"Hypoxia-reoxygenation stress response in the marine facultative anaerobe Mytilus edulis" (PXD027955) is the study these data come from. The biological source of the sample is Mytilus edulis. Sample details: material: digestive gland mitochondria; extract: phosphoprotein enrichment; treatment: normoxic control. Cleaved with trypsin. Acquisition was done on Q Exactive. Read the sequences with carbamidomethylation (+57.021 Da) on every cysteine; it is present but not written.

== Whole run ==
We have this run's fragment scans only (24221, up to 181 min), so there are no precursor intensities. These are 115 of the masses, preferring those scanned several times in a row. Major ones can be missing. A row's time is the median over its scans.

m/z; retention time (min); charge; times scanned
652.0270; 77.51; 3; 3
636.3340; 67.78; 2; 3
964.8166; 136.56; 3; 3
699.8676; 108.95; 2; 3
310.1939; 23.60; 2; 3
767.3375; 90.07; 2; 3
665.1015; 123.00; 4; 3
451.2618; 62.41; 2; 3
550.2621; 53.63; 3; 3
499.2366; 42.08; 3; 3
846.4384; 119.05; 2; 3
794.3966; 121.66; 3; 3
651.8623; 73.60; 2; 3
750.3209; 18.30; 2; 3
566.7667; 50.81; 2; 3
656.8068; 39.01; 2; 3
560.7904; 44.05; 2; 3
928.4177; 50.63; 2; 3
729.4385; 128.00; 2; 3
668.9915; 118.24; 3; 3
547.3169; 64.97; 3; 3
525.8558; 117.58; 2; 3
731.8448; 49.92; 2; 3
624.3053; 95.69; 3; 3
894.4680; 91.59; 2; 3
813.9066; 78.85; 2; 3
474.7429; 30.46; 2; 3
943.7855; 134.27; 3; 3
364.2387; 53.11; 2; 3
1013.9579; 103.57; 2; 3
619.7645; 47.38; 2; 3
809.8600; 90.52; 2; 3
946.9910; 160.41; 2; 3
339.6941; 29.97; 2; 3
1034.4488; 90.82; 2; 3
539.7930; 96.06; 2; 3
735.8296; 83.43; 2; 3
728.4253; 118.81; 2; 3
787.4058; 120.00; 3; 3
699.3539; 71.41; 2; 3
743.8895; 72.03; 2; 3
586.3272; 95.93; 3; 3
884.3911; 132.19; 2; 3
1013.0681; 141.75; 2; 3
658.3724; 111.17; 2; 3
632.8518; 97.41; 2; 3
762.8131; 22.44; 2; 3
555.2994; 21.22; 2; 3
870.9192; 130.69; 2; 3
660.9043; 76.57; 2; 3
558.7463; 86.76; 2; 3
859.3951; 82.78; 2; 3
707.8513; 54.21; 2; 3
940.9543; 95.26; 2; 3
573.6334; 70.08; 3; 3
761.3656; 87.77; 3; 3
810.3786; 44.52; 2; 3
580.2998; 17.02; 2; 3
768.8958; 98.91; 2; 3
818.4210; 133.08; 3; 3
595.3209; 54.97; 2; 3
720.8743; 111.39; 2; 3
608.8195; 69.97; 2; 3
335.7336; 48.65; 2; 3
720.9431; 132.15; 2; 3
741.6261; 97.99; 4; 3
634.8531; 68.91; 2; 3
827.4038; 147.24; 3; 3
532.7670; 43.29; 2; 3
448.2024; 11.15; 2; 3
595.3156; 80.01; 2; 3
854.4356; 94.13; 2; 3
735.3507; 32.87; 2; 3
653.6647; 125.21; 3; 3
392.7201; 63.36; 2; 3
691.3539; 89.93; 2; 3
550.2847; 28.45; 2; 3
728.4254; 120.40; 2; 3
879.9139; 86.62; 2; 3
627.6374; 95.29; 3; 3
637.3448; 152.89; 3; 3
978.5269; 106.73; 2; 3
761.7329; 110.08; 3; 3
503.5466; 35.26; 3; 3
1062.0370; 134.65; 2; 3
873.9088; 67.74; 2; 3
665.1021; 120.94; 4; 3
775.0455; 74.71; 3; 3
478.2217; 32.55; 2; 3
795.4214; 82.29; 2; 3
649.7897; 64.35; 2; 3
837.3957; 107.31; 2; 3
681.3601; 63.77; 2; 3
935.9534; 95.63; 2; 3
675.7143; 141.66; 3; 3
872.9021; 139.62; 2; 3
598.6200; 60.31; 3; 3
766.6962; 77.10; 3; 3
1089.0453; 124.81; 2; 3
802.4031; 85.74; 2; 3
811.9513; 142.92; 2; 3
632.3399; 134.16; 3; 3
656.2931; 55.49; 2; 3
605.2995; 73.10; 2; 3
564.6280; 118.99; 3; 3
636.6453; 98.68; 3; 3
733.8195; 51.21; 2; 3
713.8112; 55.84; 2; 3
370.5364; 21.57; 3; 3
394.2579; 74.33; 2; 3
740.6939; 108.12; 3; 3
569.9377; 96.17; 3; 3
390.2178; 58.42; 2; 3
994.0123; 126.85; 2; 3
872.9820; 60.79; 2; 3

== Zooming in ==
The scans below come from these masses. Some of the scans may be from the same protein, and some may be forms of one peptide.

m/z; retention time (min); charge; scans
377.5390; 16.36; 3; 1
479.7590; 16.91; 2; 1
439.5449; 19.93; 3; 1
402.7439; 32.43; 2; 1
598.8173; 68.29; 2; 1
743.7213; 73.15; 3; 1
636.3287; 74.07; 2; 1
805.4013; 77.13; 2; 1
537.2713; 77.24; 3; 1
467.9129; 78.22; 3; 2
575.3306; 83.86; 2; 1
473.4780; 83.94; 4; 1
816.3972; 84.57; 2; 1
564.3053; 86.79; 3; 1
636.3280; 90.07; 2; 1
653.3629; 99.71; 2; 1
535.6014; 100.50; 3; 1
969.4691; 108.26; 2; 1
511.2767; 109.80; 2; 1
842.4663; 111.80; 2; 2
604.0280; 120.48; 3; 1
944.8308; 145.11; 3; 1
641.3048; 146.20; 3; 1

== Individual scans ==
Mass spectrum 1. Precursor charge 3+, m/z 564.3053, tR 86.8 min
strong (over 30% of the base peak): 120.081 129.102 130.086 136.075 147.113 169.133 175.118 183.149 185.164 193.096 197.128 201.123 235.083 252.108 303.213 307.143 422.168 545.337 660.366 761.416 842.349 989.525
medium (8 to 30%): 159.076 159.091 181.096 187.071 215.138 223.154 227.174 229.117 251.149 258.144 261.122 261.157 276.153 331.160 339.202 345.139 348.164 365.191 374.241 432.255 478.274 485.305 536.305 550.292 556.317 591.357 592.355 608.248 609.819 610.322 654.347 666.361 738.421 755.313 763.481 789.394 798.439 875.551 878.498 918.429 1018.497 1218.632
Matched peaks: Y immonium 136.075; y1 175.118; b2 261.122; y2 303.213; int(TQD) 345.139; y3 432.255; y4 545.337; y9-18^2 550.292; b5-18 556.317; y10^2 609.819; y10^2 isotope 610.322; int(PVITQD) 654.347; y5 660.366; y11^2 666.361; y6 761.416; y8 989.525; y10 1218.632
Suggested sequence: YPVITQDLTDIEKR, 0.99
Protein: Large ribosomal subunit protein mL46 (MEDL_8385, A0A8S3QBV8)
Looks chimeric with: NHILLFLEK, charge 2, m/z 563.84; its peaks: y1 147.113; b2 252.108; y2 276.153; b3 365.191; b4 478.274; y4 536.305; b5 591.357

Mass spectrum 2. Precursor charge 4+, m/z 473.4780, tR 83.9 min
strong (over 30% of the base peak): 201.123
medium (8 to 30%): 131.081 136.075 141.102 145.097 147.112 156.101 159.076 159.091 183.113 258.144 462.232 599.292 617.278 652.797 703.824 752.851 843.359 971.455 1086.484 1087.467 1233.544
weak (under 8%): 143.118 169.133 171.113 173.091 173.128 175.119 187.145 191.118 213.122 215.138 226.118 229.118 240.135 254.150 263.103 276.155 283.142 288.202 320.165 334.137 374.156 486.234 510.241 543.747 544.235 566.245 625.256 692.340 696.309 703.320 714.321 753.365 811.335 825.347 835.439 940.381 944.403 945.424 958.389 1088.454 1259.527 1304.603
Matched peaks: int(SA-28) 131.081; int(AV-28) 143.118; int(TA-28) 145.097; y1 147.112; int(SA) 159.076; W immonium 159.091; int(AV) 171.113; int(TA) 173.091; a2 201.123; b2 229.118; y2-18 258.144; int(FD) 263.103; y2 276.155; int(AFD) 334.137; y3 462.232; y7^2 486.234; y8^2 543.747; y4 599.292; y9^2 617.278; y10^2 652.797; y5-18 696.309; y11^2 703.320; y11^2 isotope 703.824; y5 714.321; y12^2 752.851; y6-18 825.347; y6 843.359; y7 971.455; y8 1086.484; y9 1233.544
Suggested sequence: DISAVTAFDKEDHWEK, 0.99
Protein: Large ribosomal subunit protein mL46 (MEDL_8385, A0A8S3QBV8)

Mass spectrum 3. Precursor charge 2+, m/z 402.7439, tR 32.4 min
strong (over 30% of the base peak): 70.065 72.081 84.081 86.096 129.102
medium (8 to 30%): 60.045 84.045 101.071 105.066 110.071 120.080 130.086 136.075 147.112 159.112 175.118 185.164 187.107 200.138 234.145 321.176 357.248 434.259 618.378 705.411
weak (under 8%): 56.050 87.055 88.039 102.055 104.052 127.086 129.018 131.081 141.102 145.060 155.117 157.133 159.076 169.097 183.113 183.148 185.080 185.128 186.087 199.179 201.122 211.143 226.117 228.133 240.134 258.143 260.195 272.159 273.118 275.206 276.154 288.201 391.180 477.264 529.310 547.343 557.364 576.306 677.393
Matched peaks: S immonium 60.045; V immonium 72.081; K-17 immonium 84.081; L/I immonium 86.096; y1-18 129.102; y1-17 130.086; int(SA-28) 131.081; y1 147.112; int(AL-28) 157.133; int(SA) 159.076; a2 159.112; b2-18 169.097; int(LS-18) 183.113; int(AL) 185.128; b2 187.107; int(LS) 201.122; y2 234.145; b3-18 240.134; b3 258.143; int(SAL) 272.159; y3 321.176; y4 434.259; y5 547.343; y6 618.378; y7 705.411
Suggested sequence: VSALLSSK, 0.99
Protein: HUGT (MEDL_42538, A0A8S3T7P7)

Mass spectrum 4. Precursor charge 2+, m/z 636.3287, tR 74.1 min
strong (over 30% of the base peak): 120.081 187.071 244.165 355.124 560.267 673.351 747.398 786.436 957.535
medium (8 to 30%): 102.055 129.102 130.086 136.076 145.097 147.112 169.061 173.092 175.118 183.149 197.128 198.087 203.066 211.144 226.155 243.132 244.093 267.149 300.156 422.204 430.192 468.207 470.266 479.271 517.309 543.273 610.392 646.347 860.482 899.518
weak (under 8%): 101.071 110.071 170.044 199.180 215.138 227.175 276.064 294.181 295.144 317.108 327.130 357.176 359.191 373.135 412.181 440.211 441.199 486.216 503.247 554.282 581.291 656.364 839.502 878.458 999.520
Matched peaks: a1 102.055; y1-18 129.102; y1-17 130.086; y1 147.112; b2-18 169.061; b2 187.071; int(LL-28) 199.180; int(EL-28) 215.138; y2-18 226.155; int(LL) 227.175; int(EL) 243.132; b3 244.093; y2 244.165; int(GEL) 300.156; int(GGSD) 317.108; b4-18 355.124; int(GGEL) 357.176; y3 359.191; b4 373.135; b5-18 468.207; b5 486.216; y5 503.247; y6 560.267; b6-18 581.291; y7 673.351; y8 786.436; y9 899.518
Suggested sequence: EGGELLLGGSDPK, 0.99
Protein: CTSD (MEDL_10698, A0A8S3QMP9)
Looks chimeric with: SDIPLTETQLR, charge 2, m/z 636.85; its peaks: y1 175.118; b2 203.066; y4 517.309; y5 646.347; y6 747.398; y7 860.482; y8 957.535

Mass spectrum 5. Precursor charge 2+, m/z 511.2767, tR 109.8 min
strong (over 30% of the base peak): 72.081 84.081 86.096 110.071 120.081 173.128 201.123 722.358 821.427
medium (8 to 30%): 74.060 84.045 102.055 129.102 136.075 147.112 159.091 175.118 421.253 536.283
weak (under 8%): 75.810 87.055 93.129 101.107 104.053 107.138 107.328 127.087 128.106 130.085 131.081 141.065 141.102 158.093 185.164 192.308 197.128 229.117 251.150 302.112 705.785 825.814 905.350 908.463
Matched peaks: V immonium 72.081; L/I immonium 86.096; F immonium 120.081; y1-17 158.093; W immonium 159.091; a2 173.128; y1 175.118; b2 201.123; int(WD) 302.112; y3 421.253; y4 536.283; y5 722.358; y6 821.427
Suggested sequence: SLVWDFVR, 0.95
Protein: Aminopeptidase (MEDL_44751, A0A8S3TTA0)

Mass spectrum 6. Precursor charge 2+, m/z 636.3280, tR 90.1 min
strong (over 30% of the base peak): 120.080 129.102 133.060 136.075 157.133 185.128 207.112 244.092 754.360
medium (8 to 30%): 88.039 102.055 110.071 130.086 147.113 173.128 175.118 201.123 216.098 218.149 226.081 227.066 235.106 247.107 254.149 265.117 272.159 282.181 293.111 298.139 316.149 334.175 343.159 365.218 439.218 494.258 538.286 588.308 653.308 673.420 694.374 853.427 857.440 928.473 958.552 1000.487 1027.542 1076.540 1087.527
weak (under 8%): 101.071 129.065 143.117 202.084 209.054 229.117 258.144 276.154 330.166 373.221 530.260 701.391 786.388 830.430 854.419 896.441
Matched peaks: D immonium 88.039; E immonium 102.055; F immonium 120.080; y1-18 129.102; y1-17 130.086; Y immonium 136.075; y1 147.113; a2 157.133; b2 185.128; b3-18 254.149; y2-18 258.144; b3 272.159; y2 276.154; int(VTD-18) 298.139; int(VTD) 316.149; int(SFV) 334.175; y3 439.218; y4 538.286; y5 653.308; y6 754.360; y7 853.427; y8 1000.487; y9 1087.527
Suggested sequence: ALSFVTDVYEK, 0.99
Protein: HUGT (MEDL_42538, A0A8S3T7P7)

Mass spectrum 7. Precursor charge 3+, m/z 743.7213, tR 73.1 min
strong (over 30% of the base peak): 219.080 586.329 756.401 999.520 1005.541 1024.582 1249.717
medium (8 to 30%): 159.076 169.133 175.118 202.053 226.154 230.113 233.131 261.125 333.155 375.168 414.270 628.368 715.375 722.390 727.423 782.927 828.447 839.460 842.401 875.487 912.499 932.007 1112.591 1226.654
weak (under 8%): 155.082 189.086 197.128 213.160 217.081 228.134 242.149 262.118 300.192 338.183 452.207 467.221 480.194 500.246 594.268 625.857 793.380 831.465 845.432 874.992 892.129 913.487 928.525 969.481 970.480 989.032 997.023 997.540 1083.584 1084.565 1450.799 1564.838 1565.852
Matched peaks: no assignments
Suggested sequence: unidentified

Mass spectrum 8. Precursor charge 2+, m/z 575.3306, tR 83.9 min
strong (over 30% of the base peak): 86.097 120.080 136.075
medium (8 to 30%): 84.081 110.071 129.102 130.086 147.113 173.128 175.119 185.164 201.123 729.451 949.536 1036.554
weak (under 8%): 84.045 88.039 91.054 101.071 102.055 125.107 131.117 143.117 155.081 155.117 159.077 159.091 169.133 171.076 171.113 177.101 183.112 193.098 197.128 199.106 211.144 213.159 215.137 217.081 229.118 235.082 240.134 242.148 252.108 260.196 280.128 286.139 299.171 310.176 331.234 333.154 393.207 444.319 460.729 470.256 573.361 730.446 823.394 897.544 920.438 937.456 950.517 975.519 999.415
Matched peaks: E-18 immonium 84.045; K-17 immonium 84.081; L/I immonium 86.097; E immonium 102.055; y1-18 129.102; y1-17 130.086; Y immonium 136.075; y1 147.113; a2 173.128; b2-18 183.112; b2 201.123; int(VE) 229.118; b3-18 240.134; y2 260.196; int(GVE) 286.139; y3 331.234; y4 444.319; y5 573.361; y7 729.451; y9 949.536
Suggested sequence: LSGYGVELAIK, 0.99
Protein: HUGT (MEDL_42538, A0A8S3T7P7)

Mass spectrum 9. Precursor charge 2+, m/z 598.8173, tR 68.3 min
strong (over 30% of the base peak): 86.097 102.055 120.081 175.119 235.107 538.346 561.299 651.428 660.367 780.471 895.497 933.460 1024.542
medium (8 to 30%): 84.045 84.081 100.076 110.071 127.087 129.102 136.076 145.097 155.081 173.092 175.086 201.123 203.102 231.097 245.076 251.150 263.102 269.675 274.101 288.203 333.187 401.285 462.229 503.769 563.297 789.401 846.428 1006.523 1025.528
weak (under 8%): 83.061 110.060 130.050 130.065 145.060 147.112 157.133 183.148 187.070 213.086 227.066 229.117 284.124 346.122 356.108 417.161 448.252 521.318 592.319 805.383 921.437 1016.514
Matched peaks: E-18 immonium 84.045; L/I immonium 86.097; E immonium 102.055; H immonium 110.071; a2 145.097; b2-18 155.081; b2 173.092; y1 175.119; int(TE-28) 203.102; int(TE-18) 213.086; int(ED-18) 227.066; int(TE) 231.097; int(ED) 245.076; int(LH) 251.150; b3-18 284.124; y2 288.203; int(TED) 346.122; y3 401.285; b4 417.161; y7^2 448.252; y8-18^2 503.769; y4-17 521.318; y4 538.346; y9^2 563.297; y5 651.428; y6 780.471; y7 895.497; y8-18 1006.523; y8 1024.542
Suggested sequence: ATEDELHLLR, 0.99
Protein: Acyl-CoA dehydrogenase family member 11 (MEDL_67430, A0A8S3VH60)
Looks chimeric with: DFSGEVVETGR, charge 2, m/z 598.28; its peaks: b2 263.102; y3 333.187; y4 462.229; y5 561.299; y6 660.367; y8 846.428; y9 933.460

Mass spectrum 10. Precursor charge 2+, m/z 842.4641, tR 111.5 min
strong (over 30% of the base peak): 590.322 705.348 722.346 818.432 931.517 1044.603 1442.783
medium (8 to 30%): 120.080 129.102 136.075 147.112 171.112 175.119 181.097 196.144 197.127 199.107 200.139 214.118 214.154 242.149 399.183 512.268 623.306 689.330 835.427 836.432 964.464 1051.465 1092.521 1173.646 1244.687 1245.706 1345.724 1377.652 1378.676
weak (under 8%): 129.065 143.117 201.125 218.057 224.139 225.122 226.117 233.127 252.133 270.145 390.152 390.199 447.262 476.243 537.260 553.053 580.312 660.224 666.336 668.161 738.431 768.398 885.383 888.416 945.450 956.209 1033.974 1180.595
Matched peaks: int(AV-28) 143.117; int(AV) 171.112; y1 175.119; int(PT-18) 181.097; int(PT) 199.107; a2 214.154; b2-18 224.139; b2-17 225.122; b2 242.149; int(PTA-18) 252.133; int(PTA) 270.145; int(PTAE) 399.183; int(PTAEL) 512.268; y6 590.322; b6-17 623.306; y7 705.348; y8 818.432; y9 931.517; y10 1044.603; y11 1173.646; y12 1244.687; y13 1345.724; y14 1442.783
Suggested sequence: QLPTAELLLDGTSAVR, 0.99
Protein: Acyl-CoA dehydrogenase family member 11 (MEDL_67430, A0A8S3VH60)

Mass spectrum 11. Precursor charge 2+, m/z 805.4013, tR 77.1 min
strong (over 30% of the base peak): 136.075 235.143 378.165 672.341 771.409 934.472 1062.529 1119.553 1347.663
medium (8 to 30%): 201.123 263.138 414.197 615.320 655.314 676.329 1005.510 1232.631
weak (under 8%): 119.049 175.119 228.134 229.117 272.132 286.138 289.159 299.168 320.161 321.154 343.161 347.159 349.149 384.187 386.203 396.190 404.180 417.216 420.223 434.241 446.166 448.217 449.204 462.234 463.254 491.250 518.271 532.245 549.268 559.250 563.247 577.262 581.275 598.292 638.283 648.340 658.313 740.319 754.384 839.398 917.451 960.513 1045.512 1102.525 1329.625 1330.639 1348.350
Matched peaks: Y immonium 136.075; y1 175.119; int(DL-28) 201.123; int(LGG) 228.134; int(DL) 229.117; a2 235.143; b2 263.138; y2-17 272.132; int(DLG) 286.138; y2 289.159; int(LGGA) 299.168; int(YVG) 320.161; int(DLGG) 343.161; int(GGAY) 349.149; b3 378.165; int(GPTQ) 384.187; y3 417.216; a4 463.254; b4 491.250; y4 518.271; y5-17 598.292; y5 615.320; y6-17 655.314; b7-18 658.313; y6 672.341; b7 676.329; y7-17 754.384; y7 771.409; b8 839.398; y8-17 917.451; y8 934.472; y9 1005.510; y10-17 1045.512; y10 1062.529; y11-17 1102.525; y11 1119.553; y12 1232.631; y13-17 1330.639; y13 1347.663
Suggested sequence: YVDLGGAYVGPTQNR, 0.99
Protein: Amine oxidase (MEDL_63363, A0A8S3VA73)

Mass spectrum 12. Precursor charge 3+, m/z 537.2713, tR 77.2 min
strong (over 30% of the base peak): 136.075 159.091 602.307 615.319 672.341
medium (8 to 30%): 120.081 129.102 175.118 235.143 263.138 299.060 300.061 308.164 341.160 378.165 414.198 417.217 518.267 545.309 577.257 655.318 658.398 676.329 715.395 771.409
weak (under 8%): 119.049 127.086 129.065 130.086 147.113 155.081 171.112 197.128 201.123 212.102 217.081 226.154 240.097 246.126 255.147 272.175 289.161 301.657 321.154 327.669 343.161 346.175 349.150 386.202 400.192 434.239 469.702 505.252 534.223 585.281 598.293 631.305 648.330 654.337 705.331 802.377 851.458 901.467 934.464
The same neutral mass as scan 11, in a different charge state and at about the same time. Shared peaks include that scan's y1, y2, y3, y4, y5, y6, y7 and y8.
Matched peaks: int(GP-28) 127.086; int(GA) 129.065; Y immonium 136.075; int(GP) 155.081; int(LG) 171.112; y1 175.118; a2 235.143; b2 263.138; y2 289.161; y5^2 308.164; y6-18^2 327.669; int(DLGG) 343.161; int(GGAY) 349.150; b3 378.165; y3-17 400.192; y3 417.217; y4 518.267; y5-17 598.293; y5 615.319; a7 648.330; y6-17 655.318; y6 672.341; b7 676.329; y7 771.409; y8 934.464
Suggested sequence: YVDLGGAYVGPTQNR, 0.99
Protein: Amine oxidase (MEDL_63363, A0A8S3VA73)

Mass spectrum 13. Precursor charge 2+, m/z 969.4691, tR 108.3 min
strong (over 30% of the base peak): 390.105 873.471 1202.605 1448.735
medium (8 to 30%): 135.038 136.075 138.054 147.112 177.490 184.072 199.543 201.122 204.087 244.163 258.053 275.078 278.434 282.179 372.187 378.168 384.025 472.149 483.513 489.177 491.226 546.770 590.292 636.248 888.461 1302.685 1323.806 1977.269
Matched peaks: y1 147.112; int(SL) 201.122; y2 244.163; b2-17 258.053; b2 275.078; int(SLNG) 372.187; b3 390.105; b4-17 472.149; b4 489.177; y4 491.226; y5 590.292; b5 636.248; y8 888.461; y11 1202.605; y13 1448.735
Suggested sequence: NCDVFVSLNGLQVCSPK at M+1, 0.99
Protein: HUGT (MEDL_42538, A0A8S3T7P7)

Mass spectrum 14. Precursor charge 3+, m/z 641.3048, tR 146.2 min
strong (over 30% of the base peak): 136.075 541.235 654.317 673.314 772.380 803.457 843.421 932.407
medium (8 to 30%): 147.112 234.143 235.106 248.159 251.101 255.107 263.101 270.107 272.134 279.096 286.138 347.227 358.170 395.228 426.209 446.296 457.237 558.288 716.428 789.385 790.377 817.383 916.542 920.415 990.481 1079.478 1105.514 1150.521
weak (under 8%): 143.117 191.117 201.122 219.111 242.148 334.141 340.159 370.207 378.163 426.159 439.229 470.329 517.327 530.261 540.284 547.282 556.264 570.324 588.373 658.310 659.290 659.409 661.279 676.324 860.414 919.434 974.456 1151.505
Matched peaks: Y immonium 136.075; y1 147.112; int(FA-28) 191.117; int(FA) 219.111; int(DF-28) 235.106; y2 248.159; int(YD-28) 251.101; b2-17 255.107; int(DF) 263.101; int(PGD) 270.107; b2 272.134; int(YD) 279.096; int(GDL) 286.138; int(DFA) 334.141; int(VDY) 378.163; y3 395.228; b4 426.209; y4-18 540.284; b5 541.235; y4 558.288; b6 654.317; int(PGDLYD) 661.279; y5 673.314; y6 772.380; a7 789.385; b7 817.383; y7 843.421; b8 932.407; y8 990.481; b9 1079.478; y9 1105.514; b10 1150.521
Suggested sequence: DRPGDLYDFAVDYFTK, 0.99
Protein: PRKAR (MEDL_40463, A0A8S3T1H3)
Looks chimeric with: QLSFAENFALSGAAAVISK, charge 3, m/z 642.01; its peaks: y2 234.143; b2 242.148; y3 347.227; y4 446.296; b5 547.282; y6 588.373; y7 659.409; b6 676.324; y8 716.428; y9 803.457; y10 916.542

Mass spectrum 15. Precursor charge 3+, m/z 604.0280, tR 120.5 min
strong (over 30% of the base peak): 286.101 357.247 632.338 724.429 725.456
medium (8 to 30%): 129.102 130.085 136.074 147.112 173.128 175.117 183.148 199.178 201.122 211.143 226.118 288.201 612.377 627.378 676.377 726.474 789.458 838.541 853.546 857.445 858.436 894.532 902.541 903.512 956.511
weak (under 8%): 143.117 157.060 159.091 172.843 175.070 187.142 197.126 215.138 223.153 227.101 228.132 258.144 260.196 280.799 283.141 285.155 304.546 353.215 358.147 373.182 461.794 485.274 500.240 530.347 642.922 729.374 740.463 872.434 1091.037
Matched peaks: y1-18 129.102; y1-17 130.085; y1 147.112; y2 260.196; int(LNG) 285.155; b4-17 353.215; y3 357.247; int(FPQ) 373.182; b5 485.274; y6 627.378; b6 632.338; y7 740.463; y8 853.546; b8 857.445; b9 956.511
Suggested sequence: AGLKDFPQVLLNGVPLK at M+1, 0.99
Protein: HUGT (MEDL_42538, A0A8S3T7P7)

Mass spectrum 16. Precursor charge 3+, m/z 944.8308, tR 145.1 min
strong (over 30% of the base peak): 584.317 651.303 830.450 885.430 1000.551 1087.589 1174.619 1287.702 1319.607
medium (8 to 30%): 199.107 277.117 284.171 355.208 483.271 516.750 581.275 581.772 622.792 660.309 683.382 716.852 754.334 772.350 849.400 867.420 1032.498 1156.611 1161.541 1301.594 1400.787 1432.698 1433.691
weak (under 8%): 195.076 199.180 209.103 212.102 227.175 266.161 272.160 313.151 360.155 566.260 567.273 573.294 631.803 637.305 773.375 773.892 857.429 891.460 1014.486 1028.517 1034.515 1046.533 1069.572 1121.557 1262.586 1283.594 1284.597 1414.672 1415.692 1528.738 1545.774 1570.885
Matched peaks: b2 199.107; int(LL-28) 199.180; int(AH) 209.103; int(NP) 212.102; int(LL) 227.175; y2-18 266.161; int(TGL) 272.160; int(FE) 277.117; y2 284.171; b3 313.151; y3 355.208; y4 483.271; b6-18 566.260; y5 584.317; y6 683.382; b8-18 754.334; b8 772.350; y7 830.450; a9 857.429; b9-18 867.420; b9 885.430; y9 1000.551; b10-18 1014.486; b10 1032.498; y10-18 1069.572; y10 1087.589; y11-18 1156.611; b11 1161.541; y11 1174.619; b12 1262.586; y12 1287.702; b13-18 1301.594; b13 1319.607; y13 1400.787; b14-18 1414.672; b14 1432.698; b14 isotope 1433.691; b15-17 1528.738; b15 1545.774; y15 1570.885
Suggested sequence: PTNPSSTSLFETGLLISSGLFVTQAHK, 0.55; or TPNPSSTSLFETGLLISSGLFVTQAHK, 0.20; or none of these, 0.25

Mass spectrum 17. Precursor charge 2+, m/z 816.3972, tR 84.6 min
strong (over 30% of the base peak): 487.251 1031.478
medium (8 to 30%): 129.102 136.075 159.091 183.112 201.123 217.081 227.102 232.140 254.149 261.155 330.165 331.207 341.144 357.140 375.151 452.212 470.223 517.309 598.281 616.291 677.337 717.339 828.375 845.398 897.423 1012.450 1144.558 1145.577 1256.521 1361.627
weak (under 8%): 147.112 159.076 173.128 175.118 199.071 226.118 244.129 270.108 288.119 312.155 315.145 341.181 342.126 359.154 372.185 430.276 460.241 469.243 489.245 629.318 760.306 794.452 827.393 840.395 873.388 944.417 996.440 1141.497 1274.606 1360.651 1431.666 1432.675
Matched peaks: y1-18 129.102; y1 147.112; int(SA) 159.076; W immonium 159.091; a2 173.128; b2-18 183.112; int(SE-18) 199.071; b2 201.123; int(SE) 217.081; int(EP) 227.102; y2-17 244.129; b3-18 254.149; y2 261.155; int(ASE-18) 270.108; int(ASE) 288.119; int(SEI-18) 312.155; int(WQ) 315.145; int(SEI) 330.165; int(PEN) 341.144; b4-18 341.181; int(QTE) 359.154; y3-18 372.185; int(SASE) 375.151; y4-18 469.243; b5-18 470.223; y4 487.251; y5-18 598.281; y5 616.291; y6 717.339; y7-18 827.393; y7-17 828.375; y7 845.398; y8 1031.478; y9 1144.558; y12 1431.666; y12 isotope 1432.675
Suggested sequence: LSASEIWQTEPENK, 0.99
Protein: Amine oxidase (MEDL_63363, A0A8S3VA73)

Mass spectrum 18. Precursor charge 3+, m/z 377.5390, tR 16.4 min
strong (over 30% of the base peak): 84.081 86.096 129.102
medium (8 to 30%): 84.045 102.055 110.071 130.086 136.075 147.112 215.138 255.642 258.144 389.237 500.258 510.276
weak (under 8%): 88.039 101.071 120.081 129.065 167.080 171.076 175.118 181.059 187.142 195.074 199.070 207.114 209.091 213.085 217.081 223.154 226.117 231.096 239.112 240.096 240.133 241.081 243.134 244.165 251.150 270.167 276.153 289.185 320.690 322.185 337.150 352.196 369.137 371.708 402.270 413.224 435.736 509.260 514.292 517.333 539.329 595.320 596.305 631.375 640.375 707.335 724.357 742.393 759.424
Matched peaks: E-18 immonium 84.045; K-17 immonium 84.081; L/I immonium 86.096; Q immonium 101.071; E immonium 102.055; y1-18 129.102; y1-17 130.086; y1 147.112; a2 215.138; b2 243.134; y2-18 258.144; y2 276.153; y6-17^2 371.708; y3 389.237; y7-18^2 435.736; y8-18^2 500.258; y8^2 509.260; y4 517.333; y5 631.375; b6-18 724.357; y6 759.424
Suggested sequence: IEEQNKLEK, 0.99
Protein: AP complex subunit sigma (MEDL_27711, A0A8S3SA30)

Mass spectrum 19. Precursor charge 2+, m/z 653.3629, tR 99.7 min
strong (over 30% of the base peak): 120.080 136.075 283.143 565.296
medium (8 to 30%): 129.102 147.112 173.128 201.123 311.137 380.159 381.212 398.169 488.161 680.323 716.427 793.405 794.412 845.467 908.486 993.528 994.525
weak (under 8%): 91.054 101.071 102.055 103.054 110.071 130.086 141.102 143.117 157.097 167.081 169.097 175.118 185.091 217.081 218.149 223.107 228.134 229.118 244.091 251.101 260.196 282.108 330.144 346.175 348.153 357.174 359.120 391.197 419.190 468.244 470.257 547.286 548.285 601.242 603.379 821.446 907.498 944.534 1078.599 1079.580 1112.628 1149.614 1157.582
Matched peaks: a2 129.102; b2 157.097; y1 175.118; b3 228.134; y5 603.379; y7 821.446; y8 908.486; y10 1078.599; y11 1149.614
Suggested sequence: GVAGISSMLTLTR, 0.90
Protein: Acyl-CoA dehydrogenase family member 11 (MEDL_67430, A0A8S3VH60)
Looks chimeric with: FYSLLDPSYAK, charge 2, m/z 652.33; its peaks: y1 147.112; y2 218.149; b2 311.137; y3 381.212; b3 398.169; y4 468.244; y5 565.296; y6 680.323; y7 793.405; y9 993.528

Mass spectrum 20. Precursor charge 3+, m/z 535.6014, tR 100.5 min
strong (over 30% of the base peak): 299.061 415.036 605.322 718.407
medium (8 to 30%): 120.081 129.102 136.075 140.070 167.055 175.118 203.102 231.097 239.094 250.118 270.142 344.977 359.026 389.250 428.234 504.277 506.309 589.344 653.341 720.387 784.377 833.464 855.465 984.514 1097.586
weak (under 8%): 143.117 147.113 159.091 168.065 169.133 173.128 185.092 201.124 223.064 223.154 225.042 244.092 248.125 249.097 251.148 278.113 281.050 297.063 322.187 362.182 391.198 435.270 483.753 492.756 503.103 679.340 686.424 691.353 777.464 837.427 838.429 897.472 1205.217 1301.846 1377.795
Matched peaks: Y immonium 136.075; y1 175.118; a2 203.102; b2 231.097; y3 389.250; int(NYL) 391.198; y7^2 428.234; y8-18^2 483.753; y8^2 492.756; y4 504.277; y5 605.322; y11-17^2 679.340; y6 718.407; y7-17 838.429; y7 855.465; y8 984.514; y9 1097.586
Suggested sequence: TENYLEHLTDITR, 0.99
Protein: LKB1 serine/threonine kinase interacting protein 1 N-terminal domain-containing protein (MEDL_65760, A0A8S3VHD4)

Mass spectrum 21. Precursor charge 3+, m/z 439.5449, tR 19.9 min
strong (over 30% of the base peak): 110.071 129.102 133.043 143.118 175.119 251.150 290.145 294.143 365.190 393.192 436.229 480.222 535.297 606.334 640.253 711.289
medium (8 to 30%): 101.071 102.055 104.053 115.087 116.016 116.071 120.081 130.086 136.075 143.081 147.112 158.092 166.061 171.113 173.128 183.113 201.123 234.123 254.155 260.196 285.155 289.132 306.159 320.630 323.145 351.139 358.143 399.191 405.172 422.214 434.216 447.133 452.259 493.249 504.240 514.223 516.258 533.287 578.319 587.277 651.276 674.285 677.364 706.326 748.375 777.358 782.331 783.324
Matched peaks: M immonium 104.053; H immonium 110.071; int(AA-28) 115.087; C(cam) immonium 133.043; int(AA) 143.081; int(AV-28) 143.118; y1-17 158.092; int(AV) 171.113; y1 175.119; b2 251.150; int(NAV) 285.155; y2-17 289.132; y2 306.159; y5^2 320.630; int(HNA) 323.145; b3 365.190; y3 393.192; int(HNAV) 422.214; b4 436.229; y4 480.222; b5 535.297; b6 606.334; y5 640.253; b7 677.364; y6 711.289; y7 782.331
Suggested sequence: IHNAVAACSSMR, 0.99
Protein: Acyl-CoA dehydrogenase family member 11 (MEDL_67430, A0A8S3VH60)

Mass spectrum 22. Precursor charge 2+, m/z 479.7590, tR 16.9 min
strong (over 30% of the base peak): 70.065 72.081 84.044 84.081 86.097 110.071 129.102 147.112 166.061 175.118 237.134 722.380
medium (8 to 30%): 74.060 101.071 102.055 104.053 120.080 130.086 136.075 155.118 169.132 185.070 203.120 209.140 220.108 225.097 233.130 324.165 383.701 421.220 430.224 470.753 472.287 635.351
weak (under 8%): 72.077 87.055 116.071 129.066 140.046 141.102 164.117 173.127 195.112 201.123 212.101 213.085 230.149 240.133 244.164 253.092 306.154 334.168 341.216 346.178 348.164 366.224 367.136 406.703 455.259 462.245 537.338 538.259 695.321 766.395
Matched peaks: P immonium 70.065; V immonium 72.081; T immonium 74.060; H immonium 110.071; Y immonium 136.075; int(TV-28) 173.127; y1 175.118; int(TV) 201.123; a2 209.140; int(HS) 225.097; b2 237.134; b3-18 306.154; b3 324.165; b7-18^2 383.701; y7-18^2 421.220; y7^2 430.224; y4-17 455.259; precursor-18^2 470.753; y4 472.287; y5 635.351; y6 722.380
Suggested sequence: VHSYPTVR, 0.99
Protein: DnaJ homolog subfamily C member 10 (MEDL_29677, A0A8S3S284)

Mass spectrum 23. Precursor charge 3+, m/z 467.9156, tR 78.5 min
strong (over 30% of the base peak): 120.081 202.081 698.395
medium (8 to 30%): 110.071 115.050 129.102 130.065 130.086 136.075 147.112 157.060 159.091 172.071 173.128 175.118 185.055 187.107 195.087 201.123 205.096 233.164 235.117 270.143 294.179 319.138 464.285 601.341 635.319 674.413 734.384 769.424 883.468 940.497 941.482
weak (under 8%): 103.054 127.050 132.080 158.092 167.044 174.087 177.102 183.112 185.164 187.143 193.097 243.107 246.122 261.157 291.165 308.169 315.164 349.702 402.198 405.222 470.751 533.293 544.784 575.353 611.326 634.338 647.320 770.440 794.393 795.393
Matched peaks: H immonium 110.071; F immonium 120.081; y1-18 129.102; y1-17 130.086; y1 147.112; int(GN) 172.071; a2 174.087; int(FG-28) 177.102; b2-17 185.055; int(HG) 195.087; b2 202.081; int(FG) 205.096; int(IF-28) 233.164; int(PH) 235.117; int(GNA) 243.107; int(IF) 261.157; y2 294.179; int(HGL) 308.169; b3 315.164; int(FGN) 319.138; y6^2 349.702; int(PHGL) 405.222; y4 464.285; y9^2 470.751; y5 601.341; y6 698.395; y7 769.424; y8 883.468; y9 940.497
Suggested sequence: SNIFGNAPHGLFK, 0.99
Protein: Large ribosomal subunit protein mL46 (MEDL_8385, A0A8S3QBV8)

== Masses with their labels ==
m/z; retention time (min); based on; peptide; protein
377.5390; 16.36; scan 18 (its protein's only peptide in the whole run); IEEQNKLEK; AP complex subunit sigma (A0A8S3SA30) (rests on one peptide)
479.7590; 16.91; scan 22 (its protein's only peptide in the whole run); VHSYPTVR; DnaJ homolog subfamily C member 10 (A0A8S3S284) (rests on one peptide)
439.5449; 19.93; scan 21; IHNAVAACSSMR; Acyl-CoA dehydrogenase family member 11 (A0A8S3VH60)
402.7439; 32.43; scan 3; VSALLSSK; HUGT (A0A8S3T7P7)
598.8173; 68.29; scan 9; ATEDELHLLR; Acyl-CoA dehydrogenase family member 11 (A0A8S3VH60)
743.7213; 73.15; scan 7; not assigned; -
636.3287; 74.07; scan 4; EGGELLLGGSDPK; CTSD (A0A8S3QMP9)
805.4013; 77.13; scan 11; YVDLGGAYVGPTQNR; Amine oxidase (A0A8S3VA73)
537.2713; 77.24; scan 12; YVDLGGAYVGPTQNR; Amine oxidase (A0A8S3VA73)
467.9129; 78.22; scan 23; SNIFGNAPHGLFK; Large ribosomal subunit protein mL46 (A0A8S3QBV8)
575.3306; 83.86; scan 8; LSGYGVELAIK; HUGT (A0A8S3T7P7)
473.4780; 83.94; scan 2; DISAVTAFDKEDHWEK; Large ribosomal subunit protein mL46 (A0A8S3QBV8)
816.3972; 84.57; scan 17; LSASEIWQTEPENK; Amine oxidase (A0A8S3VA73)
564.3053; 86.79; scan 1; YPVITQDLTDIEKR; Large ribosomal subunit protein mL46 (A0A8S3QBV8)
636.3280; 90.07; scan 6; ALSFVTDVYEK; HUGT (A0A8S3T7P7)
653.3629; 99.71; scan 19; GVAGISSMLTLTR; Acyl-CoA dehydrogenase family member 11 (A0A8S3VH60)
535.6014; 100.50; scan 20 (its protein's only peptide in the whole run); TENYLEHLTDITR; LKB1 serine/threonine kinase interacting protein 1 N-terminal domain-containing protein (A0A8S3VHD4) (rests on one peptide)
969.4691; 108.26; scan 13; NCDVFVSLNGLQVCSPK at M+1; HUGT (A0A8S3T7P7)
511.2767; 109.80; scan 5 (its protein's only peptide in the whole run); SLVWDFVR; Aminopeptidase (A0A8S3TTA0) (rests on one peptide)
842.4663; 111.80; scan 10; QLPTAELLLDGTSAVR; Acyl-CoA dehydrogenase family member 11 (A0A8S3VH60)
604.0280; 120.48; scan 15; AGLKDFPQVLLNGVPLK at M+1; HUGT (A0A8S3T7P7)
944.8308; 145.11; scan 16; PTNPSSTSLFETGLLISSGLFVTQAHK (uncertain); -
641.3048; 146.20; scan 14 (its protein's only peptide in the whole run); DRPGDLYDFAVDYFTK; PRKAR (A0A8S3T1H3) (rests on one peptide)

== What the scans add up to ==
- Scans 1, 2 and 23: 3 peptides of Large ribosomal subunit protein mL46 (MEDL_8385, A0A8S3QBV8). These scans cover residues 46-59, 107-122 and 198-210 of its 277 residues.
- Scans 3, 6, 8, 13 and 15: 5 peptides of HUGT (MEDL_42538, A0A8S3T7P7). These scans cover residues 100-116, 197-207, 522-532, 580-596 and 897-904 of its 1215 residues.
- Scans 9, 10, 19 and 21: 4 peptides of Acyl-CoA dehydrogenase family member 11 (MEDL_67430, A0A8S3VH60). These scans cover residues 117-132, 139-163 and 222-231 of its 349 residues.
- Scans 11, 12 and 17: 2 peptides of Amine oxidase (MEDL_63363, A0A8S3VA73). These scans cover residues 578-592 and 866-879 of its 926 residues.